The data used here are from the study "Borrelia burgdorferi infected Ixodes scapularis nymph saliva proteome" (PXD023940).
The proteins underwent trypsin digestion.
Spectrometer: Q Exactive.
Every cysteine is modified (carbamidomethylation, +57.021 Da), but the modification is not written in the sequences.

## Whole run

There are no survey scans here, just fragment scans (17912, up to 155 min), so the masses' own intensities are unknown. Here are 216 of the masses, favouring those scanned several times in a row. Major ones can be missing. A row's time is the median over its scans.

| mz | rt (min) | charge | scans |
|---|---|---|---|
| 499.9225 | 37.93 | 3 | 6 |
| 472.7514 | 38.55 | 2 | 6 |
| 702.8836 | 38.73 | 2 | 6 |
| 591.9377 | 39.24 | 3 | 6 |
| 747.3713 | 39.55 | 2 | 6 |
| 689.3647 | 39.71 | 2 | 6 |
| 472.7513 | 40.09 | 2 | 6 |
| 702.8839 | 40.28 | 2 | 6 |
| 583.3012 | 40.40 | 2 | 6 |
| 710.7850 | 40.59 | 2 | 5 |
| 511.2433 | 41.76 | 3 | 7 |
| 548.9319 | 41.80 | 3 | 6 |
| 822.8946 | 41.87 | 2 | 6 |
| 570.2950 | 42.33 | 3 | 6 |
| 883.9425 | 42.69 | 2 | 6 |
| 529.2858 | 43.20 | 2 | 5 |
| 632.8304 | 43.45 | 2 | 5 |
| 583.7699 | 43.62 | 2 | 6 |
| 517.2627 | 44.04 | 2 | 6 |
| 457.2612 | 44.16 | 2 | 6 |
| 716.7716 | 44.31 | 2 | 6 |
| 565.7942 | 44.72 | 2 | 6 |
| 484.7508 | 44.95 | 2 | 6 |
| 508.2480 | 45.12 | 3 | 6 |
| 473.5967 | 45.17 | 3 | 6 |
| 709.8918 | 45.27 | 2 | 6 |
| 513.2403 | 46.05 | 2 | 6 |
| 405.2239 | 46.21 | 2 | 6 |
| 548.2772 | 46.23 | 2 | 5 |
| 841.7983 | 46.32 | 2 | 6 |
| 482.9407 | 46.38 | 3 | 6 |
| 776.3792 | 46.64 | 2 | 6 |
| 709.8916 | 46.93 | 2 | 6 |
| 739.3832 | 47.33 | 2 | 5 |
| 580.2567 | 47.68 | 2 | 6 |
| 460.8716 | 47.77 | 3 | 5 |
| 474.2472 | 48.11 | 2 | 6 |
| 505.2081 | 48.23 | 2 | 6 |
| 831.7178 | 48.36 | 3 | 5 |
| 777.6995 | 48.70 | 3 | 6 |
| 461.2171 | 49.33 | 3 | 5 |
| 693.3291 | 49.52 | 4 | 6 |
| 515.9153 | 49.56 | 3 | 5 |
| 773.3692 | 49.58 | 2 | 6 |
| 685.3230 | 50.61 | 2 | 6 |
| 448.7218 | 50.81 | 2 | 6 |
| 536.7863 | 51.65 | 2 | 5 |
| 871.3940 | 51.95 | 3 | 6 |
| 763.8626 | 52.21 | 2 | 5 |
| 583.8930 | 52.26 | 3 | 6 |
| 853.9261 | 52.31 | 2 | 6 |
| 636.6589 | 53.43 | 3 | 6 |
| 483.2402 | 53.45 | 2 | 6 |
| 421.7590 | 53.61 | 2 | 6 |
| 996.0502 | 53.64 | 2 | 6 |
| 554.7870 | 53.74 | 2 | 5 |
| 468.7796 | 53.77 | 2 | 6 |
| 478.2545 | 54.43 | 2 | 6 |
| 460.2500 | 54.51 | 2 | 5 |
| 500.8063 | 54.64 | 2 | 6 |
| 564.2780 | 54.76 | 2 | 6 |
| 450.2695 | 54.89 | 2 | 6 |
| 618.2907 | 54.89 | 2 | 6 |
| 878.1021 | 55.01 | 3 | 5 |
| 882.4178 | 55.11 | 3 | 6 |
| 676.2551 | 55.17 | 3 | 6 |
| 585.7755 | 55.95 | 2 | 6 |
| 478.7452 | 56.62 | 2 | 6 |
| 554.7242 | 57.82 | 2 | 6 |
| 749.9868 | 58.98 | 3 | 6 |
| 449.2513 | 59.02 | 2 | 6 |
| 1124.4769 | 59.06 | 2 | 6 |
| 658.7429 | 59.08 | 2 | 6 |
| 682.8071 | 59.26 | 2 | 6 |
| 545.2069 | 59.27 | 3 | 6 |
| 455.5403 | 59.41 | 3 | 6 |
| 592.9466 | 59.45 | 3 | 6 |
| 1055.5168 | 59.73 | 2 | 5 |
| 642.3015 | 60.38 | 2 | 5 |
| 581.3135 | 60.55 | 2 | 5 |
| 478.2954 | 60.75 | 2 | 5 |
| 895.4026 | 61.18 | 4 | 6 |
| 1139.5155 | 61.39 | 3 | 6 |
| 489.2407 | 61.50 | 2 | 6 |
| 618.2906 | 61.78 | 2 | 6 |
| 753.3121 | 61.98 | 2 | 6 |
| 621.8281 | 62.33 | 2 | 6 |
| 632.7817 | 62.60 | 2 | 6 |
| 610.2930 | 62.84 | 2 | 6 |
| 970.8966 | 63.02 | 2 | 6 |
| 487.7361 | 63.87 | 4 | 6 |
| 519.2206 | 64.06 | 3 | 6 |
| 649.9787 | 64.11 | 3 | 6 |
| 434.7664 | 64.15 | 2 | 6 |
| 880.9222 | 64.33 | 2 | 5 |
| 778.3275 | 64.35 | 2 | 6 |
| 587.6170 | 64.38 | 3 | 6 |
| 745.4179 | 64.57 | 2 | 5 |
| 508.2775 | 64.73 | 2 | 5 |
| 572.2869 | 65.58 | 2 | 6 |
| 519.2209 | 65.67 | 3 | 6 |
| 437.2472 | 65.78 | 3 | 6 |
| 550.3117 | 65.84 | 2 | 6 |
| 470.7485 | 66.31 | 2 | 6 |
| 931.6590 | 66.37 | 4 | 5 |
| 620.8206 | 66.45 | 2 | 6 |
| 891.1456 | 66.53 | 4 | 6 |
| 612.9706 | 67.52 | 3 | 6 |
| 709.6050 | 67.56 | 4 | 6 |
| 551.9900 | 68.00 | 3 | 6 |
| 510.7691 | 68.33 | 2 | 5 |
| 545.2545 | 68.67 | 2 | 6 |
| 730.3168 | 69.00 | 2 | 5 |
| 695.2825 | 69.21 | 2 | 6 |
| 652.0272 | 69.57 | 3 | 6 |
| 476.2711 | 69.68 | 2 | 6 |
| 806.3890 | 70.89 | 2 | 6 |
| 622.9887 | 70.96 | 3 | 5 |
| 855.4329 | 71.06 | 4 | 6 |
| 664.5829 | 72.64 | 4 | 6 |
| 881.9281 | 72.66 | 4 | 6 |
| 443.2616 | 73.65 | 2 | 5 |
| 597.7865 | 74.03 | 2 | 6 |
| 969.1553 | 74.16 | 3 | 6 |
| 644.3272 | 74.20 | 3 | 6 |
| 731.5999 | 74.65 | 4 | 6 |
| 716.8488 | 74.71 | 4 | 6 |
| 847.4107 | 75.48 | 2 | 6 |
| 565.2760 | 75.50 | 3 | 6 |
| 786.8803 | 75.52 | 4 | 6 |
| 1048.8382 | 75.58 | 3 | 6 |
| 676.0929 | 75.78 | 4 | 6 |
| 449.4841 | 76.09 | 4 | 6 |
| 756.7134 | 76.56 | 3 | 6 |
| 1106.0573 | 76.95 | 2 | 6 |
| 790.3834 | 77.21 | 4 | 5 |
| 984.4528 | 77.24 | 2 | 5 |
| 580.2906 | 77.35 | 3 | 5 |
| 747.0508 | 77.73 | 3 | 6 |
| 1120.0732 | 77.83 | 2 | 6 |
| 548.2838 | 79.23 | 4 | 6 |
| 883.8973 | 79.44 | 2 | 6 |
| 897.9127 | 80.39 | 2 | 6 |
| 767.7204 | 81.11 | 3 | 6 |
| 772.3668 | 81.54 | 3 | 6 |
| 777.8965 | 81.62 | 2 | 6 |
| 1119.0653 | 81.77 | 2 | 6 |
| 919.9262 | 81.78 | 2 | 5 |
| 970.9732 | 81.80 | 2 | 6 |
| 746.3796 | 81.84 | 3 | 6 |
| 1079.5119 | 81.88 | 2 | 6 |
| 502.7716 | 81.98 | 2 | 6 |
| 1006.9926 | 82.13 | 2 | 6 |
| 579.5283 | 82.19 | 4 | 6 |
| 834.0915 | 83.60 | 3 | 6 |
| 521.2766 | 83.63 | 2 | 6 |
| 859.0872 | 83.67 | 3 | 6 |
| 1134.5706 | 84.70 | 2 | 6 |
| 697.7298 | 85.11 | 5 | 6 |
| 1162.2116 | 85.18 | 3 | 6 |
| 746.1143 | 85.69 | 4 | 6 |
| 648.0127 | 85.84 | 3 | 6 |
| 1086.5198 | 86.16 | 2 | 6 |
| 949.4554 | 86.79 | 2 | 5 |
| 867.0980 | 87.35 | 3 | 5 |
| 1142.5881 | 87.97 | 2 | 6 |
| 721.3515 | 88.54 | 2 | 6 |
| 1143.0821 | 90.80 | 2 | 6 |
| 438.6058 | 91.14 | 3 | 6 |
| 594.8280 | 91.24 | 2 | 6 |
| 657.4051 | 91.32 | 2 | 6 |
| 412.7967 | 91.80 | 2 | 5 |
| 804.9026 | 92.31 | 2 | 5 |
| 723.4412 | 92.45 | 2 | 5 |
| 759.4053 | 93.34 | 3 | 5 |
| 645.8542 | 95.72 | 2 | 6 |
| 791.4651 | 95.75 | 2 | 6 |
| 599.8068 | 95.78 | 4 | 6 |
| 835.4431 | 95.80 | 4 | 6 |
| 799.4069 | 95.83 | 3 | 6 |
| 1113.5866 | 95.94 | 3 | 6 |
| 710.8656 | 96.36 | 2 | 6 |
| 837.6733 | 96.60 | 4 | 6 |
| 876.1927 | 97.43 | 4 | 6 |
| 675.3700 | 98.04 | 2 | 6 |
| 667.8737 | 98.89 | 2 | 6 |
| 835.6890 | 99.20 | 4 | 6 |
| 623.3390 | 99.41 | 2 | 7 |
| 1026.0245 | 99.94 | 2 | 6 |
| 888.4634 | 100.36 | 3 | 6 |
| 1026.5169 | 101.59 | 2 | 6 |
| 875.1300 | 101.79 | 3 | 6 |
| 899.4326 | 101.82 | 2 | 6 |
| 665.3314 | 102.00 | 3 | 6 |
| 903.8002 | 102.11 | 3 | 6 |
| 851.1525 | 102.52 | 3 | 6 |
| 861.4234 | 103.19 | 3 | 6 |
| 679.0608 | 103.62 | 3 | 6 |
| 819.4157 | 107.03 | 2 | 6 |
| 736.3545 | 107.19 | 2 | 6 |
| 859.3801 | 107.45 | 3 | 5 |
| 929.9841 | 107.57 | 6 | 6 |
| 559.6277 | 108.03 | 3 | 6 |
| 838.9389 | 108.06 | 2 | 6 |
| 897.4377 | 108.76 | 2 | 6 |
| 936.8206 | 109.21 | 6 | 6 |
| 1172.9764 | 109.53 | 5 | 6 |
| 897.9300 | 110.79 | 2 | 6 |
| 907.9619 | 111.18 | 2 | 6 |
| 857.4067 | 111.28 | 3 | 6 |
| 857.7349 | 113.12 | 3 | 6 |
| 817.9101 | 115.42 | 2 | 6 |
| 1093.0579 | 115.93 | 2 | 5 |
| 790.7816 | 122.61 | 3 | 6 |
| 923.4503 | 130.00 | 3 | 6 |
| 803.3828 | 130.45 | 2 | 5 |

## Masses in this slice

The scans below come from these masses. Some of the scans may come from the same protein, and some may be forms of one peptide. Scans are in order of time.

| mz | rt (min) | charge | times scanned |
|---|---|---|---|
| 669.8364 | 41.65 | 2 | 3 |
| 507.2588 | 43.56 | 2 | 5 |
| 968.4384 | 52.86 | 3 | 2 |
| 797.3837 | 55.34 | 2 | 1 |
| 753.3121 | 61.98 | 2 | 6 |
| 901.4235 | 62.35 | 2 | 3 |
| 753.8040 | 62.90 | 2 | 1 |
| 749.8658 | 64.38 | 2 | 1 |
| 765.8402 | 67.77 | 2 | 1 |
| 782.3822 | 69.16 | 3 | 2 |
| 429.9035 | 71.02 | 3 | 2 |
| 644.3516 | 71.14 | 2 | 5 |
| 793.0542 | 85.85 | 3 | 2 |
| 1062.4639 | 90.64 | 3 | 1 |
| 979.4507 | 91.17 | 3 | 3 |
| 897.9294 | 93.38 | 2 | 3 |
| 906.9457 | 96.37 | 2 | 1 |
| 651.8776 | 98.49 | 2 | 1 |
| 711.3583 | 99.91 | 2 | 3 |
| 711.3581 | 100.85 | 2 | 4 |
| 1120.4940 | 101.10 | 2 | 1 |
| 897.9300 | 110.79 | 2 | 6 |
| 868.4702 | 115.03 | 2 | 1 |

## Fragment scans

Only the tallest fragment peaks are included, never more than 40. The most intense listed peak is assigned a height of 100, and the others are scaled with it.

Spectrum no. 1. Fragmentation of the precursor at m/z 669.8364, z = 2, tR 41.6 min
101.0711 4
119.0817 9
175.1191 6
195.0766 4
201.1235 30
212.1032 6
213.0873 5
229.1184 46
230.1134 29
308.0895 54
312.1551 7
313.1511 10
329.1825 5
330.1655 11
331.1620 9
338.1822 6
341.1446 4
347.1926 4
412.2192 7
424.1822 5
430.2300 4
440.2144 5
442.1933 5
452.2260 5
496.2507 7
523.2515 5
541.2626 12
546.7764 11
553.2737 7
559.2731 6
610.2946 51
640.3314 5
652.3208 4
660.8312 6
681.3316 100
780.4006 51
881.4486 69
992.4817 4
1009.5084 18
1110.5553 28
Matched peaks: 175.1191 -> y1 | 338.1822 -> y2 | 452.2260 -> y3 | 553.2737 -> y4 | 610.2946 -> y5 | 681.3316 -> y6 | 780.4006 -> y7 | 881.4486 -> y8 | 1009.5084 -> y9 | 1110.5553 -> y10 | 229.1184 -> b2 | 330.1655 -> b3 | 559.2731 -> b5 | 992.4817 -> y9-NH3 | 496.2507 -> y9-H2O^2+ | 546.7764 -> y10-H2O^2+ | 312.1551 -> b3-H2O | 440.2144 -> b4-H2O | 541.2626 -> b5-H2O | 640.3314 -> b6-H2O | 201.1235 -> a2 | 660.8312 -> p-H2O^2+ | 212.1032 -> int(TQ-H2O) | 230.1134 -> int(TQ) | 313.1511 -> int(TQT-H2O) | 329.1825 -> int(QTV) | 331.1620 -> int(TQT) | 430.2300 -> int(TQTV) | 101.0711 -> immonium Q
Possible sequences:
1) VETQTVAGTNYR (99%)

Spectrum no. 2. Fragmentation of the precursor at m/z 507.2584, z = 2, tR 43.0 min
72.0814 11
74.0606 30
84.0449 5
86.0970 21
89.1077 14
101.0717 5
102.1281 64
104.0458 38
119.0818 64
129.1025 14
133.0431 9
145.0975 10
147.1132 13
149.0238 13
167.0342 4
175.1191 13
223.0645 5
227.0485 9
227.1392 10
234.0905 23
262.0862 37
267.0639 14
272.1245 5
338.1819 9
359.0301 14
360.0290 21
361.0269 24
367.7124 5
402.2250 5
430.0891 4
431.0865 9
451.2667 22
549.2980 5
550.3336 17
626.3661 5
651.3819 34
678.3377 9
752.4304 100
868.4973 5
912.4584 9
Matched peaks: 175.1191 -> y1 | 338.1819 -> y2 | 451.2667 -> y3 | 550.3336 -> y4 | 651.3819 -> y5 | 752.4304 -> y6 | 912.4584 -> y7 | 262.0862 -> b2 | 367.7124 -> y6-H2O^2+ | 74.0606 -> a1 | 234.0905 -> a2 | 72.0814 -> immonium V | 86.0970 -> immonium L/I | 133.0431 -> immonium C(cam)
Possible sequences:
1) TCTTVIYR (99%)

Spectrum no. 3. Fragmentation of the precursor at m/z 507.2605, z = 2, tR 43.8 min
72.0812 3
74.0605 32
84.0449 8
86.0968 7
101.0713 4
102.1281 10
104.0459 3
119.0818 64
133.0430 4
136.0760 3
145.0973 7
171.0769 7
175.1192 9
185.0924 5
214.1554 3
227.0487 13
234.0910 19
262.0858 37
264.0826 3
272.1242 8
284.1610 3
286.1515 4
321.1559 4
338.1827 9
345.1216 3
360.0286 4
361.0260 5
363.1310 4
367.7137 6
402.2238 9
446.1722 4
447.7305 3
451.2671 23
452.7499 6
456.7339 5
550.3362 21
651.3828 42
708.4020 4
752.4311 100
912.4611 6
The same precursor as scan 2. The peaks in common include that scan's b2, y1, y2, y3, y4, y5, y6 and y7.
Matched peaks: 175.1192 -> y1 | 338.1827 -> y2 | 451.2671 -> y3 | 550.3362 -> y4 | 651.3828 -> y5 | 752.4311 -> y6 | 912.4611 -> y7 | 456.7339 -> y7^2+ | 262.0858 -> b2 | 363.1310 -> b3 | 321.1559 -> y2-NH3 | 367.7137 -> y6-H2O^2+ | 447.7305 -> y7-H2O^2+ | 345.1216 -> b3-H2O | 446.1722 -> b4-H2O | 74.0605 -> a1 | 234.0910 -> a2 | 72.0812 -> immonium V | 86.0968 -> immonium L/I | 133.0430 -> immonium C(cam) | 136.0760 -> immonium Y
Possible sequences:
1) TCTTVIYR (99%)

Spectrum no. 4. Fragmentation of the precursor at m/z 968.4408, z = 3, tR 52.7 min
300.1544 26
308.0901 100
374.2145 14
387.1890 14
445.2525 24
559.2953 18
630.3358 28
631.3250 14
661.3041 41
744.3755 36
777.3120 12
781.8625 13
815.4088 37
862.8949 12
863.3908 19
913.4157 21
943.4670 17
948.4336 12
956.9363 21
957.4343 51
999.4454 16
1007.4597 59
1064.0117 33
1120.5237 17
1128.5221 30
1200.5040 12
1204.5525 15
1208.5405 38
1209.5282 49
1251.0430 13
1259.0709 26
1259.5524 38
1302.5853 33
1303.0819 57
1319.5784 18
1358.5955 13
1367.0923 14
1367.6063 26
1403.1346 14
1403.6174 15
Matched peaks: 374.2145 -> y3 | 445.2525 -> y4 | 559.2953 -> y5 | 630.3358 -> y6 | 744.3755 -> y7 | 815.4088 -> y8 | 943.4670 -> y9 | 1204.5525 -> y11 | 1319.5784 -> y12 | 862.8949 -> y15^2+ | 913.4157 -> y16^2+ | 956.9363 -> y17^2+ | 1007.4597 -> y18^2+ | 1064.0117 -> y19^2+ | 1128.5221 -> y20^2+ | 1208.5405 -> y21^2+ | 1259.0709 -> y22^2+ | 1302.5853 -> y23^2+ | 1367.0923 -> y24^2+ | 300.1544 -> b3 | 387.1890 -> b4 | 777.3120 -> b7 | 948.4336 -> y17-NH3^2+ | 1358.5955 -> y24-NH3^2+ | 863.3908 -> y15^2+ isotope | 1303.0819 -> y23^2+ isotope
Possible sequences:
1) VAESTCELTSTYNKDTCQANANAAQR (90%)

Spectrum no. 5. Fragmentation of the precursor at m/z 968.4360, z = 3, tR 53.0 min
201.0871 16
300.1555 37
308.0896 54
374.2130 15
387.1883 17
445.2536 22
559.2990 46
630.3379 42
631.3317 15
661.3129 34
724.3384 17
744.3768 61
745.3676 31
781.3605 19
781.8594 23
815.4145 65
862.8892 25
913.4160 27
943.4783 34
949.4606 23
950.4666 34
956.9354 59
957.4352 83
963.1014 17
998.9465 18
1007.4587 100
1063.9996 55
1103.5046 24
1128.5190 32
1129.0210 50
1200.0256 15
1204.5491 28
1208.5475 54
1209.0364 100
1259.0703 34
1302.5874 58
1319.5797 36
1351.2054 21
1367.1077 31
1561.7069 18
The same precursor as scan 4 and at about the same time. Recurring here: that scan's y17^2+, y18^2+, y19^2+, y20^2+, y21^2+, y22^2+, y23^2+ and y24^2+.
Matched peaks: 374.2130 -> y3 | 445.2536 -> y4 | 559.2990 -> y5 | 630.3379 -> y6 | 744.3768 -> y7 | 815.4145 -> y8 | 943.4783 -> y9 | 1103.5046 -> y10 | 1204.5491 -> y11 | 1319.5797 -> y12 | 724.3384 -> y13^2+ | 1561.7069 -> y14 | 781.3605 -> y14^2+ | 862.8892 -> y15^2+ | 913.4160 -> y16^2+ | 956.9354 -> y17^2+ | 1007.4587 -> y18^2+ | 1063.9996 -> y19^2+ | 1128.5190 -> y20^2+ | 1208.5475 -> y21^2+ | 1259.0703 -> y22^2+ | 1302.5874 -> y23^2+ | 1367.1077 -> y24^2+ | 300.1555 -> b3 | 387.1883 -> b4 | 998.9465 -> y18-NH3^2+ | 1200.0256 -> y21-NH3^2+ | 201.0871 -> int(AE) | 781.8594 -> y14^2+ isotope | 957.4352 -> y17^2+ isotope | 1129.0210 -> y20^2+ isotope
Possible sequences:
1) VAESTCELTSTYNKDTCQANANAAQR (99%)

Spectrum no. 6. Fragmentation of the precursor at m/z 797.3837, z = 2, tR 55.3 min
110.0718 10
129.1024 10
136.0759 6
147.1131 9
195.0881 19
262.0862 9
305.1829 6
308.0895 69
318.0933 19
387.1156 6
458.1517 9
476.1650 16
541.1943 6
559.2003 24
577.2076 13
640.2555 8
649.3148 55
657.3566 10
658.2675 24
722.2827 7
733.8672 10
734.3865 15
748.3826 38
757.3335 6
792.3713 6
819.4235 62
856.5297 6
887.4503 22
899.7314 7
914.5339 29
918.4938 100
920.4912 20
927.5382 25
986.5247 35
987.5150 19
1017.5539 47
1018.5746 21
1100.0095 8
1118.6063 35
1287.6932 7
Matched peaks: 147.1131 -> y1 | 305.1829 -> y3 | 649.3148 -> y6 | 748.3826 -> y7 | 819.4235 -> y8 | 918.4938 -> y9 | 1017.5539 -> y10 | 1118.6063 -> y11 | 318.0933 -> b3 | 476.1650 -> b5 | 577.2076 -> b6 | 129.1024 -> y1-H2O | 387.1156 -> b4-H2O | 458.1517 -> b5-H2O | 559.2003 -> b6-H2O | 658.2675 -> b7-H2O | 757.3335 -> b8-H2O
Possible sequences:
1) SDDSATVVAVSEQASK (99%)

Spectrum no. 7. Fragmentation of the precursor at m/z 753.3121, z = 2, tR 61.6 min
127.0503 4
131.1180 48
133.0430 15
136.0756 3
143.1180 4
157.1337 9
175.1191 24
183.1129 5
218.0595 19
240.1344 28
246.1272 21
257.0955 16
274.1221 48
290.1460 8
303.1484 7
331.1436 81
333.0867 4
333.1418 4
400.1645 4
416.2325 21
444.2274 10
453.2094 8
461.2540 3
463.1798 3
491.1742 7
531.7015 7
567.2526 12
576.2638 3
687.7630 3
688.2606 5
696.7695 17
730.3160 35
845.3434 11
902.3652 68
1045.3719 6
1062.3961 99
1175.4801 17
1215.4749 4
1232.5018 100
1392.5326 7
Matched peaks: 175.1191 -> y1 | 290.1460 -> y2 | 453.2094 -> y3 | 567.2526 -> y4 | 730.3160 -> y5 | 845.3434 -> y6 | 902.3652 -> y7 | 1062.3961 -> y8 | 531.7015 -> y8^2+ | 1175.4801 -> y9 | 1232.5018 -> y10 | 1392.5326 -> y11 | 696.7695 -> y11^2+ | 274.1221 -> b2 | 331.1436 -> b3 | 444.2274 -> b4 | 1045.3719 -> y8-NH3 | 1215.4749 -> y10-NH3 | 687.7630 -> y11-H2O^2+ | 688.2606 -> y11-NH3^2+ | 246.1272 -> a2 | 303.1484 -> a3 | 416.2325 -> a4 | 218.0595 -> int(CG) | 333.0867 -> int(CGD) | 491.1742 -> int(CGLC) | 133.0430 -> immonium C(cam) | 136.0756 -> immonium Y
Possible sequences:
1) LCGLCGDYNYDR (50%)
2) LCGICGDYNYDR (50%)
I/L variants: identical fragment masses.

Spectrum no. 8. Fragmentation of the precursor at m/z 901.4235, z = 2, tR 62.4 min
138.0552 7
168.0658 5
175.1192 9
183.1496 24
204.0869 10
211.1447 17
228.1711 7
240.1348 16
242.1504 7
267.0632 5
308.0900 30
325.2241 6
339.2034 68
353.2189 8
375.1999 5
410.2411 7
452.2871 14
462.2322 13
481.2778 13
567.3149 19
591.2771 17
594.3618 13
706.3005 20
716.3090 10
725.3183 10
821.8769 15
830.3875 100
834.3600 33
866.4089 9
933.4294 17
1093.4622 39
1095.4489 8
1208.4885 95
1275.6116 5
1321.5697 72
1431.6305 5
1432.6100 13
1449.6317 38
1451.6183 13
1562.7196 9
Matched peaks: 175.1192 -> y1 | 375.1999 -> y3 | 462.2322 -> y4 | 591.2771 -> y5 | 706.3005 -> y6 | 834.3600 -> y7 | 933.4294 -> y8 | 1093.4622 -> y9 | 1208.4885 -> y10 | 1321.5697 -> y11 | 1449.6317 -> y12 | 725.3183 -> y12^2+ | 1562.7196 -> y13 | 830.3875 -> y14^2+ | 240.1348 -> b3 | 353.2189 -> b4 | 481.2778 -> b5 | 594.3618 -> b6 | 1431.6305 -> y12-H2O | 1432.6100 -> y12-NH3 | 716.3090 -> y12-H2O^2+ | 821.8769 -> y14-NH3^2+ | 325.2241 -> a4 | 183.1496 -> int(PL-CO) | 211.1447 -> int(PL) | 242.1504 -> int(LQ) | 339.2034 -> int(PLQ) | 410.2411 -> int(APLQ) | 452.2871 -> int(PLQI) | 567.3149 -> int(PLQID)
Possible sequences:
1) AAPLQIDCVQDESAER (99%)

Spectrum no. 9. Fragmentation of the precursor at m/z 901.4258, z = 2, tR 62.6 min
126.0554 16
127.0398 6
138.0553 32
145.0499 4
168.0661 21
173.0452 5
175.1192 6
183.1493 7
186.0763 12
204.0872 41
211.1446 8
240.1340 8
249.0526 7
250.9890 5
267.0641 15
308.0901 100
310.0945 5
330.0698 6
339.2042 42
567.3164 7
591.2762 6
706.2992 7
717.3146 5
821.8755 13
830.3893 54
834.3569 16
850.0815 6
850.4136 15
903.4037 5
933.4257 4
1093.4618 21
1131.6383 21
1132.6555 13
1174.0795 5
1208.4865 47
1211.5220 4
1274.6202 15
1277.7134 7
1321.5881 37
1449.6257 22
Same precursor as scan 8 and at about the same time. Shared peaks include that scan's y6, y7, y8, y9, y10, y11, y12 and y14^2+.
Matched peaks: 175.1192 -> y1 | 591.2762 -> y5 | 706.2992 -> y6 | 834.3569 -> y7 | 933.4257 -> y8 | 1093.4618 -> y9 | 1208.4865 -> y10 | 1321.5881 -> y11 | 1449.6257 -> y12 | 830.3893 -> y14^2+ | 240.1340 -> b3 | 821.8755 -> y14-NH3^2+ | 339.2042 -> int(PLQ) | 567.3164 -> int(PLQID)
Possible sequences:
1) AAPLQIDCVQDESAER (99%)

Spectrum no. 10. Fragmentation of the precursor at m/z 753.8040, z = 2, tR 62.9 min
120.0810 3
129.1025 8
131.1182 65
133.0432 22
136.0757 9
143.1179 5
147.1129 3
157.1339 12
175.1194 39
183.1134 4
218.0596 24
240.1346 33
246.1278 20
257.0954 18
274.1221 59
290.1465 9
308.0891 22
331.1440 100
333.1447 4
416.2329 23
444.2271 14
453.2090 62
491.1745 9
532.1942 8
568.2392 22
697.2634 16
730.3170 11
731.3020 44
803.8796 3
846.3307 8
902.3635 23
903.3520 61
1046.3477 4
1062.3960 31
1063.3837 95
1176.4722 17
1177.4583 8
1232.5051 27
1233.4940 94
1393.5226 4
Matched peaks: 175.1194 -> y1 | 290.1465 -> y2 | 453.2090 -> y3 | 568.2392 -> y4 | 731.3020 -> y5 | 846.3307 -> y6 | 903.3520 -> y7 | 1063.3837 -> y8 | 532.1942 -> y8^2+ | 1176.4722 -> y9 | 1233.4940 -> y10 | 1393.5226 -> y11 | 697.2634 -> y11^2+ | 274.1221 -> b2 | 331.1440 -> b3 | 444.2271 -> b4 | 1046.3477 -> y8-NH3 | 246.1278 -> a2 | 416.2329 -> a4 | 218.0596 -> int(CG) | 491.1745 -> int(CGLC) | 133.0432 -> immonium C(cam) | 136.0757 -> immonium Y
Possible sequences:
1) LCGLCGDYN[Deamidated]YDR (98%)

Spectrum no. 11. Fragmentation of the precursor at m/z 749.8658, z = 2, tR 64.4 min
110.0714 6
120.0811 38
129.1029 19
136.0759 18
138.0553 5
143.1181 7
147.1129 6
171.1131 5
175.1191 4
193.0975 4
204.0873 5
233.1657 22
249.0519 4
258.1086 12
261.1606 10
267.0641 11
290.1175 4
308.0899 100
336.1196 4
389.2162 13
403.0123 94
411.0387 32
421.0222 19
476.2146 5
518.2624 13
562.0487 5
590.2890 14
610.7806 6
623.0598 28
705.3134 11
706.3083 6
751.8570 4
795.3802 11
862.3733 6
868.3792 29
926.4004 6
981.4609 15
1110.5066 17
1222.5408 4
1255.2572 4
Matched peaks: 147.1129 -> y1 | 590.2890 -> y5 | 705.3134 -> y6 | 868.3792 -> y7 | 981.4609 -> y8 | 261.1606 -> b2 | 389.2162 -> b3 | 518.2624 -> b4 | 1110.5066 -> b9 | 129.1029 -> y1-H2O | 610.7806 -> y10-H2O^2+ | 233.1657 -> a2 | 120.0811 -> immonium F | 136.0759 -> immonium Y
Possible sequences:
1) FLQEIYDSNNQK (99%)

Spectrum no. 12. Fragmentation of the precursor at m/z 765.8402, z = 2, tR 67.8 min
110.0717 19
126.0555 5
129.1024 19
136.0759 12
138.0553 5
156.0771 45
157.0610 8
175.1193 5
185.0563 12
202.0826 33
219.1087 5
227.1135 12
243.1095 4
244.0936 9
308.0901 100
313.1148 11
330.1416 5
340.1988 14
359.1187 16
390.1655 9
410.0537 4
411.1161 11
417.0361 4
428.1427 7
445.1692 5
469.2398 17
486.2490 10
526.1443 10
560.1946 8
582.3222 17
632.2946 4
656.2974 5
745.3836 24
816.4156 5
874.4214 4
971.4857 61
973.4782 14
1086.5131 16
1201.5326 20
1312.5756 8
Matched peaks: 156.0771 -> y1 | 227.1135 -> y2 | 340.1988 -> y3 | 469.2398 -> y4 | 582.3222 -> y5 | 745.3836 -> y6 | 874.4214 -> y7 | 971.4857 -> y8 | 486.2490 -> y8^2+ | 1086.5131 -> y9 | 1201.5326 -> y10 | 202.0826 -> b2 | 330.1416 -> b3 | 445.1692 -> b4 | 560.1946 -> b5 | 1312.5756 -> y11-NH3 | 656.2974 -> y11-H2O^2+ | 185.0563 -> b2-NH3 | 313.1148 -> b3-NH3 | 428.1427 -> b4-NH3 | 243.1095 -> int(NQ) | 244.0936 -> int(QD) | 359.1187 -> int(QDD) | 390.1655 -> int(PEY) | 632.2946 -> int(PEYLE) | 110.0717 -> immonium H | 136.0759 -> immonium Y
Possible sequences:
1) SNQDDPEYLELAH (99%)

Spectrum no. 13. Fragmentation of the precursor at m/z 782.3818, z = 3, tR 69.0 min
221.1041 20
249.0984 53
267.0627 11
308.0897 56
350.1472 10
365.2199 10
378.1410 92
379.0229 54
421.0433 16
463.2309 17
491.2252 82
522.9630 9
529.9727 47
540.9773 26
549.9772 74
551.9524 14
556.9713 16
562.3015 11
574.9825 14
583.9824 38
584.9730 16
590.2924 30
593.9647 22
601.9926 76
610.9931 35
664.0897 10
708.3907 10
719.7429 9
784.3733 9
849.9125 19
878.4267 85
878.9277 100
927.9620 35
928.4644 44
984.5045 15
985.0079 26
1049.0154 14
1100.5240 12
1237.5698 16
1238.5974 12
Matched peaks: 365.2199 -> y3 | 708.3907 -> y6 | 1100.5240 -> y9 | 1237.5698 -> y10 | 849.9125 -> y14^2+ | 878.4267 -> y15^2+ | 927.9620 -> y16^2+ | 984.5045 -> y17^2+ | 1049.0154 -> y18^2+ | 249.0984 -> b2 | 378.1410 -> b3 | 491.2252 -> b4 | 590.2924 -> b5 | 221.1041 -> a2 | 350.1472 -> a3 | 463.2309 -> a4 | 562.3015 -> a5 | 878.9277 -> y15^2+ isotope | 928.4644 -> y16^2+ isotope | 985.0079 -> y17^2+ isotope
Possible sequences:
1) [Gln->pyro-Glu]-QHELVGPNLHHYNDTLEFAK (90%)

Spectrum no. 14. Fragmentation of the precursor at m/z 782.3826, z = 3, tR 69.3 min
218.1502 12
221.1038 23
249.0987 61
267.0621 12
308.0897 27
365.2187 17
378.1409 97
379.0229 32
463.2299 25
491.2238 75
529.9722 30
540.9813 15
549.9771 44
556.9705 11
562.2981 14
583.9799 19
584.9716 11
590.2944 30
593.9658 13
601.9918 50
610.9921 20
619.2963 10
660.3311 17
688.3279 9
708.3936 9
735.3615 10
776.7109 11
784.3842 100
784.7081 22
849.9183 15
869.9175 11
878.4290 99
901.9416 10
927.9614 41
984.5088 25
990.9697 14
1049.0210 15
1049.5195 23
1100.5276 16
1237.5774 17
Same precursor as scan 13 and at about the same time. The peaks in common include scan 13's y6, y9, y10, y14^2+, y15^2+, y16^2+, y17^2+ and y18^2+.
Matched peaks: 218.1502 -> y2 | 365.2187 -> y3 | 708.3936 -> y6 | 1100.5276 -> y9 | 1237.5774 -> y10 | 619.2963 -> y10^2+ | 849.9183 -> y14^2+ | 878.4290 -> y15^2+ | 927.9614 -> y16^2+ | 984.5088 -> y17^2+ | 1049.0210 -> y18^2+ | 249.0987 -> b2 | 378.1409 -> b3 | 491.2238 -> b4 | 590.2944 -> b5 | 990.9697 -> b17^2+ | 735.3615 -> y12-H2O^2+ | 221.1038 -> a2 | 463.2299 -> a4 | 562.2981 -> a5 | 776.7109 -> p-NH3^3+ | 1049.5195 -> y18^2+ isotope
Possible sequences:
1) [Gln->pyro-Glu]-QHELVGPNLHHYNDTLEFAK (99%)

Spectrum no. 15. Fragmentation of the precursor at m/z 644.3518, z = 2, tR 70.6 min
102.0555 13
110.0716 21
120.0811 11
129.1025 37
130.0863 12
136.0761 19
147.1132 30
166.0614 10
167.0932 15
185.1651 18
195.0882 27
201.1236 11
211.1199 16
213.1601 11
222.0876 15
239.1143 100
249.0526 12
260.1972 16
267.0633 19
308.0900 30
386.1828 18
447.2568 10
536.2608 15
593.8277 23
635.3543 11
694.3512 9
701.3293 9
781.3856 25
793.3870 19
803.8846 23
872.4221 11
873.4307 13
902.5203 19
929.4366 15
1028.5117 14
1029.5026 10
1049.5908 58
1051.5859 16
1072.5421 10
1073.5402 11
Matched peaks: 147.1132 -> y1 | 260.1972 -> y2 | 902.5203 -> y8 | 1049.5908 -> y9 | 593.8277 -> y10^2+ | 239.1143 -> b2 | 386.1828 -> b3 | 701.3293 -> b6 | 929.4366 -> b8 | 1028.5117 -> b9 | 129.1025 -> y1-H2O | 130.0863 -> y1-NH3 | 211.1199 -> a2 | 185.1651 -> int(VL-CO) | 201.1236 -> int(TV) | 213.1601 -> int(VL) | 102.0555 -> immonium E | 110.0716 -> immonium H | 120.0811 -> immonium F
Possible sequences:
1) THFDTVVEVLK (99%)

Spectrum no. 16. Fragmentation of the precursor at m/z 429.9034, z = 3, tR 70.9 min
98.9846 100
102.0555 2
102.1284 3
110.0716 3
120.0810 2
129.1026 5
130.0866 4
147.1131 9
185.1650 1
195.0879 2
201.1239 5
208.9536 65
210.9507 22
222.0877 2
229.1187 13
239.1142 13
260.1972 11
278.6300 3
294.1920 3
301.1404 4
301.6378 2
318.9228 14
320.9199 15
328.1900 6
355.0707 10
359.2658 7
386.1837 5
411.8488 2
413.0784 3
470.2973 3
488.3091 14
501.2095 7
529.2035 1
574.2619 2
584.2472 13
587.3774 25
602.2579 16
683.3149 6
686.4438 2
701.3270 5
The same neutral mass as scan 15, at another charge and at about the same time. Recurring here: scan 15's b2, b3, b6, y1 and y2.
Matched peaks: 147.1131 -> y1 | 260.1972 -> y2 | 359.2658 -> y3 | 488.3091 -> y4 | 587.3774 -> y5 | 294.1920 -> y5^2+ | 686.4438 -> y6 | 239.1142 -> b2 | 386.1837 -> b3 | 501.2095 -> b4 | 602.2579 -> b5 | 701.3270 -> b6 | 129.1026 -> y1-H2O | 130.0866 -> y1-NH3 | 470.2973 -> y4-H2O | 584.2472 -> b5-H2O | 683.3149 -> b6-H2O | 574.2619 -> a5 | 328.1900 -> int(VVE) | 102.0555 -> immonium E | 110.0716 -> immonium H | 120.0810 -> immonium F
Possible sequences:
1) THFDTVVEVLK (99%)

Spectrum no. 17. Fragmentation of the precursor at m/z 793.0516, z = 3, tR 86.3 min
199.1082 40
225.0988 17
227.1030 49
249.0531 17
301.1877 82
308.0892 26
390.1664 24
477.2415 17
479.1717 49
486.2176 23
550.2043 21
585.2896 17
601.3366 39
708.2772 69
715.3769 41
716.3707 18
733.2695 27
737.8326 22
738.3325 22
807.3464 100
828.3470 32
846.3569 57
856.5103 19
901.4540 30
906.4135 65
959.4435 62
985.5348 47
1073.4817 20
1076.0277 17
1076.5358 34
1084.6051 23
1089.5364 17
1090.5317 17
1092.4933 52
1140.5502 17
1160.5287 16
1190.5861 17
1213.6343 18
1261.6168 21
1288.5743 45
Matched peaks: 301.1877 -> y3 | 715.3769 -> y7 | 901.4540 -> y8 | 1089.5364 -> y10 | 1190.5861 -> y11 | 1261.6168 -> y12 | 1076.0277 -> y19^2+ | 1140.5502 -> y20^2+ | 227.1030 -> b2 | 390.1664 -> b3 | 477.2415 -> b8^2+ | 585.2896 -> b10-H2O^2+ | 199.1082 -> a2 | 1076.5358 -> y19^2+ isotope | 1090.5317 -> y10 isotope
Possible sequences:
1) PEYLELAHYATSTWSAQQPGK (99%)

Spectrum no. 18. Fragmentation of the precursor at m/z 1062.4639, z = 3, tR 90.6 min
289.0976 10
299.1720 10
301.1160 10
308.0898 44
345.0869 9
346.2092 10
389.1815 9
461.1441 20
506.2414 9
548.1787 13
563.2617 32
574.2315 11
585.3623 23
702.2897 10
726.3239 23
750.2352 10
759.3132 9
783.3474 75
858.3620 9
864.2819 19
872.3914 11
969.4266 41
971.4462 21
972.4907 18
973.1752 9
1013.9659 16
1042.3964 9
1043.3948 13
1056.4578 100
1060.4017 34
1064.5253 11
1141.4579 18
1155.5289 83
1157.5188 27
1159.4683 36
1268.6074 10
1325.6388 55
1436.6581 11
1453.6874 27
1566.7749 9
Matched peaks: 346.2092 -> y3 | 506.2414 -> y4 | 563.2617 -> y5 | 726.3239 -> y6 | 783.3474 -> y7 | 969.4266 -> y8 | 1056.4578 -> y9 | 1155.5289 -> y10 | 1268.6074 -> y11 | 1325.6388 -> y12 | 1453.6874 -> y13 | 1566.7749 -> y14 | 1013.9659 -> y18^2+ | 548.1787 -> b5 | 750.2352 -> b7 | 864.2819 -> b9 | 1060.4017 -> b11 | 1159.4683 -> b12 | 1436.6581 -> y13-NH3 | 345.0869 -> b3-H2O | 1042.3964 -> b11-H2O | 1141.4579 -> b12-H2O | 289.0976 -> int(CQ) | 299.1720 -> int(LQG) | 301.1160 -> int(QGD) | 461.1441 -> int(CQGD)
Possible sequences:
1) DSCQGDSGGPVVCNGELQGIVSWGYGCAQK (99%)

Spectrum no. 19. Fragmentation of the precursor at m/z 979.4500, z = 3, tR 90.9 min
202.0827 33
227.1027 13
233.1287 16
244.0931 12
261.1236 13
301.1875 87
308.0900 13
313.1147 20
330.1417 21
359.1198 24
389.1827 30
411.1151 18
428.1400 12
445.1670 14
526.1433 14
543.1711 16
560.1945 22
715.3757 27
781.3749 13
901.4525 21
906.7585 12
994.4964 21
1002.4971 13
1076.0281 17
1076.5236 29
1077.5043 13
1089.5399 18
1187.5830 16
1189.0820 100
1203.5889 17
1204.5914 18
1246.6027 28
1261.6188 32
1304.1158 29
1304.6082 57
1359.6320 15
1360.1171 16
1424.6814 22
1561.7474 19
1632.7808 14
Against scan 17, this peptide measures about 559.20 Da heavier. Recurring here: scan 17's y3, y7, y8, y10, y12 and y19^2+.
Matched peaks: 301.1875 -> y3 | 715.3757 -> y7 | 901.4525 -> y8 | 1002.4971 -> y9 | 1089.5399 -> y10 | 1261.6188 -> y12 | 1424.6814 -> y13 | 1561.7474 -> y14 | 781.3749 -> y14^2+ | 1632.7808 -> y15 | 994.4964 -> y18^2+ | 1076.0281 -> y19^2+ | 1189.0820 -> y21^2+ | 1246.6027 -> y22^2+ | 1304.1158 -> y23^2+ | 202.0827 -> b2 | 330.1417 -> b3 | 445.1670 -> b4 | 560.1945 -> b5 | 1359.6320 -> y24-NH3^2+ | 313.1147 -> b3-NH3 | 428.1400 -> b4-NH3 | 543.1711 -> b5-NH3 | 227.1027 -> int(PE) | 244.0931 -> int(QD) | 359.1198 -> int(QDD) | 1076.5236 -> y19^2+ isotope | 1304.6082 -> y23^2+ isotope
Possible sequences:
1) SNQDDPEYLELAHYATSTWSAQQPGK (99%)

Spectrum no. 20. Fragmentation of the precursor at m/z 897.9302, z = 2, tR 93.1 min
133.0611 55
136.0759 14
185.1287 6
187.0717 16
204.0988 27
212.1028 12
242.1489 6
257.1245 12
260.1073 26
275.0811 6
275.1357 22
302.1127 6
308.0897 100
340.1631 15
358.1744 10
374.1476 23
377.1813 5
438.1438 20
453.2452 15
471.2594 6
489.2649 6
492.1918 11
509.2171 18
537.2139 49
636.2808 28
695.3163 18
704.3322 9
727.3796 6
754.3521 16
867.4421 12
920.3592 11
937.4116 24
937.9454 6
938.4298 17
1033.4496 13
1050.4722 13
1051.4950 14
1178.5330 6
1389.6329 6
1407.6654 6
Matched peaks: 133.0611 -> y1 | 204.0988 -> y2 | 275.1357 -> y3 | 489.2649 -> y5 | 260.1073 -> b2 | 374.1476 -> b3 | 537.2139 -> b4 | 636.2808 -> b5 | 1050.4722 -> b8 | 1178.5330 -> b9 | 187.0717 -> y2-NH3 | 257.1245 -> y3-H2O | 471.2594 -> y5-H2O | 727.3796 -> y7-H2O | 920.3592 -> b7-NH3 | 1033.4496 -> b8-NH3 | 1389.6329 -> b11-H2O | 509.2171 -> a4 | 185.1287 -> int(IA) | 242.1489 -> int(IQ) | 275.0811 -> int(CN) | 302.1127 -> int(DW) | 340.1631 -> int(QQT-H2O) | 358.1744 -> int(QQT) | 377.1813 -> int(NYV) | 438.1438 -> int(CNY) | 136.0759 -> immonium Y
Possible sequences:
1) VCNYVDWIQQTIAAN (99%)

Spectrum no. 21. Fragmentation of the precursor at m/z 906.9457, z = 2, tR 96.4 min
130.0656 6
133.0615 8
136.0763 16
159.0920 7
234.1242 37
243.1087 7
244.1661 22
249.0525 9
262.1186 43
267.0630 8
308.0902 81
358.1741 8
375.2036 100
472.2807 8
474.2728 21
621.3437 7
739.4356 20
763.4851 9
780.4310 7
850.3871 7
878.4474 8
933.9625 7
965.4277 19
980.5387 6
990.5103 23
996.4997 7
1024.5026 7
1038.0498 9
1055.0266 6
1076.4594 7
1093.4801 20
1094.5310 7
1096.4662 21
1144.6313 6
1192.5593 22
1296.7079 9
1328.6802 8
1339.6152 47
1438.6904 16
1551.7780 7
Matched peaks: 244.1661 -> y2 | 850.3871 -> y7 | 965.4277 -> y8 | 1093.4801 -> y9 | 1192.5593 -> y10 | 1339.6152 -> y11 | 1438.6904 -> y12 | 1551.7780 -> y13 | 262.1186 -> b2 | 375.2036 -> b3 | 474.2728 -> b4 | 621.3437 -> b5 | 1076.4594 -> y9-NH3 | 358.1741 -> b3-NH3 | 234.1242 -> a2 | 136.0763 -> immonium Y
Possible sequences:
1) NFLVFVQDYNVDDPK (99%)

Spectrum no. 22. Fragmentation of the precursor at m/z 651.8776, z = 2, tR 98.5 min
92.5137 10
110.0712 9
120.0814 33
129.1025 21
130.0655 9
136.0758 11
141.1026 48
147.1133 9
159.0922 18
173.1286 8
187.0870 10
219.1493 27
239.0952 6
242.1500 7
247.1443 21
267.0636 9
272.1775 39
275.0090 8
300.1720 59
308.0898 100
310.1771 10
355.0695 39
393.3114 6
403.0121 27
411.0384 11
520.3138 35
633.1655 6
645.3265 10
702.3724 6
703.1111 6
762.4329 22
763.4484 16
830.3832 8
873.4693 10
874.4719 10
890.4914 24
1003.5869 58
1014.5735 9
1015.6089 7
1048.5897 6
Matched peaks: 147.1133 -> y1 | 310.1771 -> y2 | 520.3138 -> y4 | 890.4914 -> y7 | 1003.5869 -> y8 | 300.1720 -> b2 | 129.1025 -> y1-H2O | 873.4693 -> y7-NH3 | 272.1775 -> a2 | 136.0758 -> immonium Y | 159.0922 -> immonium W | 874.4719 -> y7-NH3 isotope
Possible sequences:
1) LWLQLEPLYK (99%)

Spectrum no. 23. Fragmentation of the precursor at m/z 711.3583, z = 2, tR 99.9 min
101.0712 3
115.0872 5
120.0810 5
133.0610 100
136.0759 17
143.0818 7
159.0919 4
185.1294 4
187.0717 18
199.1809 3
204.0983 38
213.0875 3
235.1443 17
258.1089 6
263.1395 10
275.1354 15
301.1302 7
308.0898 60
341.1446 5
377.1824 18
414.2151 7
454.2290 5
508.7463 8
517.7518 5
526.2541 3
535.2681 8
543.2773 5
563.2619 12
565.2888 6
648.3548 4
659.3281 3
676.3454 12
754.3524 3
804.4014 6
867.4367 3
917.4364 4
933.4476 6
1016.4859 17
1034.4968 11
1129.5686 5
Compared with scan 20, the neutral mass is about 373.14 Da lighter. Recurring here: that scan's y1, y2 and y3. Shifted by that mass: scan 20's b5 to 263.1395 (b2 here).
Matched peaks: 133.0610 -> y1 | 204.0983 -> y2 | 275.1354 -> y3 | 263.1395 -> b2 | 933.4476 -> b7 | 1034.4968 -> b8 | 187.0717 -> y2-NH3 | 258.1089 -> y3-NH3 | 1016.4859 -> b8-H2O | 1129.5686 -> b9-H2O | 235.1443 -> a2 | 115.0872 -> int(AA-CO) | 143.0818 -> int(AA) | 185.1294 -> int(IA) | 101.0712 -> immonium Q | 136.0759 -> immonium Y | 159.0919 -> immonium W
Possible sequences:
1) YVDWIQQTIAAN (99%)

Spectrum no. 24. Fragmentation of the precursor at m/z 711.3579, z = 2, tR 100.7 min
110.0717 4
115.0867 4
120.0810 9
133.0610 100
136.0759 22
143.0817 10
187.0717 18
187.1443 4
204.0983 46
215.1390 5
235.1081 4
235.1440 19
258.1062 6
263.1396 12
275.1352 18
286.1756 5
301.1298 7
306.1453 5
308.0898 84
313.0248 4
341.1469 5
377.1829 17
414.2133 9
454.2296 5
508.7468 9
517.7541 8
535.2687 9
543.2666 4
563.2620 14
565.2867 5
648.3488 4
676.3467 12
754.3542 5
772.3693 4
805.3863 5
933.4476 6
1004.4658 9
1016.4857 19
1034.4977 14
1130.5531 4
Same precursor as scan 23. Shared peaks include that scan's b2, b7, b8, y1, y2 and y3.
Matched peaks: 133.0610 -> y1 | 204.0983 -> y2 | 275.1352 -> y3 | 263.1396 -> b2 | 805.3863 -> b6 | 933.4476 -> b7 | 1034.4977 -> b8 | 187.0717 -> y2-NH3 | 258.1062 -> y3-NH3 | 1016.4857 -> b8-H2O | 1130.5531 -> b9-NH3 | 235.1440 -> a2 | 115.0867 -> int(AA-CO) | 143.0817 -> int(AA) | 187.1443 -> int(TI-CO) | 215.1390 -> int(TI) | 286.1756 -> int(TIA) | 136.0759 -> immonium Y
Possible sequences:
1) YVDWIQQTIAAN (99%)

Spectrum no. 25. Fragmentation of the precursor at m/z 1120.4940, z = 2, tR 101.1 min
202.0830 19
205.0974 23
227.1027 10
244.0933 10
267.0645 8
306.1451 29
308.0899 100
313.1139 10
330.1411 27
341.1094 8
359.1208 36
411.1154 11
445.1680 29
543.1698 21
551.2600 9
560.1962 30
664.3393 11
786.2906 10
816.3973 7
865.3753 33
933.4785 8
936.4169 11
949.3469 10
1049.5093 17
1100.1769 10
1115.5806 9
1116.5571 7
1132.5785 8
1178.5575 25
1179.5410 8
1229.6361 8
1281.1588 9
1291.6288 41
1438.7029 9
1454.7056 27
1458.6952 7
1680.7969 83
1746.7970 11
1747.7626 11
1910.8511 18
Compared with scan 19, this peptide measures about 696.35 Da lighter. Recurring here: that scan's b2, b3, b4 and b5. Shifted by that mass: scan 19's y8 to 205.0974 (y1 here), y9 to 306.1451 (y2 here), y14 to 865.3753 (y7 here), y15 to 936.4169 (y8 here).
Matched peaks: 205.0974 -> y1 | 306.1451 -> y2 | 865.3753 -> y7 | 936.4169 -> y8 | 1049.5093 -> y9 | 1178.5575 -> y10 | 1291.6288 -> y11 | 1454.7056 -> y12 | 1680.7969 -> y14 | 1910.8511 -> y16 | 202.0830 -> b2 | 330.1411 -> b3 | 445.1680 -> b4 | 560.1962 -> b5 | 786.2906 -> b7 | 949.3469 -> b8 | 313.1139 -> b3-NH3 | 543.1698 -> b5-NH3 | 227.1027 -> int(PE) | 244.0933 -> int(QD) | 359.1208 -> int(QDD)
Possible sequences:
1) SNQDDPEYLELAHYATSTW (99%)

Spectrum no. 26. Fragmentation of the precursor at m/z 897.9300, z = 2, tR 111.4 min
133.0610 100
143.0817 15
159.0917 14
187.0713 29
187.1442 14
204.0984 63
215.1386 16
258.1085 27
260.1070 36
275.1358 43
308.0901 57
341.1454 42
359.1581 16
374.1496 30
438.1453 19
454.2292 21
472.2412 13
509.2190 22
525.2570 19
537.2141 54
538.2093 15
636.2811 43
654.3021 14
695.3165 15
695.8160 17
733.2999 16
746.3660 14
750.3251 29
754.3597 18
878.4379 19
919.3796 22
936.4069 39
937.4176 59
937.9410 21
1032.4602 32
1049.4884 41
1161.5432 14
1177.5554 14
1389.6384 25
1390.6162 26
Matched peaks: 133.0610 -> y1 | 204.0984 -> y2 | 275.1358 -> y3 | 260.1070 -> b2 | 374.1496 -> b3 | 537.2141 -> b4 | 636.2811 -> b5 | 750.3251 -> b6 | 936.4069 -> b7 | 1049.4884 -> b8 | 1177.5554 -> b9 | 187.0713 -> y2-NH3 | 258.1085 -> y3-NH3 | 472.2412 -> y5-NH3 | 733.2999 -> b6-NH3 | 919.3796 -> b7-NH3 | 1032.4602 -> b8-NH3 | 1389.6384 -> b11-NH3 | 509.2190 -> a4 | 143.0817 -> int(AA) | 187.1442 -> int(TI-CO) | 215.1386 -> int(TI) | 438.1453 -> int(CNY) | 159.0917 -> immonium W | 937.4176 -> b7 isotope
Possible sequences:
1) VCNYVNWIQQTIAAN with an M+1 precursor (90%)

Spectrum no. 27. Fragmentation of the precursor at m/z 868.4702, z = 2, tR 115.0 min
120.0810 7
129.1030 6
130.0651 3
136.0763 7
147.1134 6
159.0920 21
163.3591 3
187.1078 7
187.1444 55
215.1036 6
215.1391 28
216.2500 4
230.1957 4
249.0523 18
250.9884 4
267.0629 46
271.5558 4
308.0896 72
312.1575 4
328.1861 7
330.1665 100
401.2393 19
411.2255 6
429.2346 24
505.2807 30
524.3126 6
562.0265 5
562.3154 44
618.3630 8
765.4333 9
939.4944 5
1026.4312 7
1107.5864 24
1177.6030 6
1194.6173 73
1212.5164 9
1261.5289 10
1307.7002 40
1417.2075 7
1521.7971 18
Matched peaks: 147.1134 -> y1 | 505.2807 -> y4 | 618.3630 -> y5 | 765.4333 -> y6 | 1107.5864 -> y9 | 1194.6173 -> y10 | 1307.7002 -> y11 | 1521.7971 -> y13 | 215.1391 -> b2 | 330.1665 -> b3 | 429.2346 -> b4 | 129.1030 -> y1-H2O | 1177.6030 -> y10-NH3 | 312.1575 -> b3-H2O | 411.2255 -> b4-H2O | 524.3126 -> b5-H2O | 187.1444 -> a2 | 401.2393 -> a4 | 187.1078 -> int(DV-CO) | 215.1036 -> int(DV) | 328.1861 -> int(LDV) | 120.0810 -> immonium F
Possible sequences:
1) TLDVLSNDLFINMLK (99%)

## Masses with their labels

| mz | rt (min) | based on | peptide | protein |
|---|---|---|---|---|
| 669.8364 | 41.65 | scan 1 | VETQTVAGTNYR | IscW_ISCW018602 |
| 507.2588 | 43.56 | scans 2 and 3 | TCTTVIYR | IscW_ISCW018602 |
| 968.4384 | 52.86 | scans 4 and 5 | VAESTCELTSTYNKDTCQANANAAQR | IscW_ISCW018602 |
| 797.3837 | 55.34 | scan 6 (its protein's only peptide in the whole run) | SDDSATVVAVSEQASK | Uncharacterized protein (B7P7K5) (rests on one peptide) |
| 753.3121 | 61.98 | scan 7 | LCGLCGDYNYDR (I or L uncertain) | Putative vitellogenin-2 (A0A4D5RG15) |
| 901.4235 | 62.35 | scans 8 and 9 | AAPLQIDCVQDESAER | Putative selenium dependent salivary glutathione peroxidase (A0A4D5SAU3) |
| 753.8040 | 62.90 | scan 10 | LCGLCGDYN[Deamidated]YDR | Putative vitellogenin-2 (A0A4D5RG15) |
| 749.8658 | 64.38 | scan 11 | FLQEIYDSNNQK | FGG |
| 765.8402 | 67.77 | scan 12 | SNQDDPEYLELAH | IscW_ISCW018602 |
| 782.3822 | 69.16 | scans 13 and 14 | [Gln->pyro-Glu]-QHELVGPNLHHYNDTLEFAK | Putative vitellogenin-2 (A0A4D5RG15) |
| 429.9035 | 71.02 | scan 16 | THFDTVVEVLK | IscW_ISCW018602 |
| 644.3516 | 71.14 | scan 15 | THFDTVVEVLK | IscW_ISCW018602 |
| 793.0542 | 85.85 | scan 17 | PEYLELAHYATSTWSAQQPGK | IscW_ISCW018602 |
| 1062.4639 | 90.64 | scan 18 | DSCQGDSGGPVVCNGELQGIVSWGYGCAQK | trypsin (A0A5F9D5Z3) |
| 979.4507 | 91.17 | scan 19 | SNQDDPEYLELAHYATSTWSAQQPGK | IscW_ISCW018602 |
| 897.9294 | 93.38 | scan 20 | VCNYVDWIQQTIAAN | trypsin (A0A5F9D5Z3) |
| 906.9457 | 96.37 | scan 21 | NFLVFVQDYNVDDPK | Rab GDP dissociation inhibitor (B7PIZ1) |
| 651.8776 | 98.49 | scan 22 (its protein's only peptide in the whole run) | LWLQLEPLYK | Angiotensin-converting enzyme (A0A4D5RPS5) (rests on one peptide) |
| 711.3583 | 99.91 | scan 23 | YVDWIQQTIAAN | trypsin (A0A5F9D5Z3) |
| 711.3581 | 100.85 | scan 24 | YVDWIQQTIAAN | trypsin (A0A5F9D5Z3) |
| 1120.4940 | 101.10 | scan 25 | SNQDDPEYLELAHYATSTW | IscW_ISCW018602 |
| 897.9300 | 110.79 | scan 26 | VCNYVNWIQQTIAAN with an M+1 precursor | Trypsin (P00761) of Sus scrofa, a contaminant |
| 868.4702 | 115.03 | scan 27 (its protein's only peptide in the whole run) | TLDVLSNDLFINMLK | Fructose-1,6-bisphosphatase isozyme 2 (A0A4D5RLE2) (rests on one peptide) |

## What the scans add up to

- Scans 1, 2, 3, 4, 5, 12, 15, 16, 17, 19 and 25: 8 peptides of Salivary cystatin-L2 (IscW_ISCW018602, B7PKZ1). These scans cover residues 30-78 and 83-116 of its 132 residues.
- Scans 7, 10, 13 and 14: 2 peptides of Putative vitellogenin-2 (A0A4D5RG15). These scans cover residues 1494-1525 of its 1537 residues.
- Scans 18, 20, 23 and 24: 3 peptides of trypsin (LOC100339859, A0A5F9D5Z3, Oryctolagus cuniculus). These scans cover residues 205-234 and 243-257 of its 257 residues.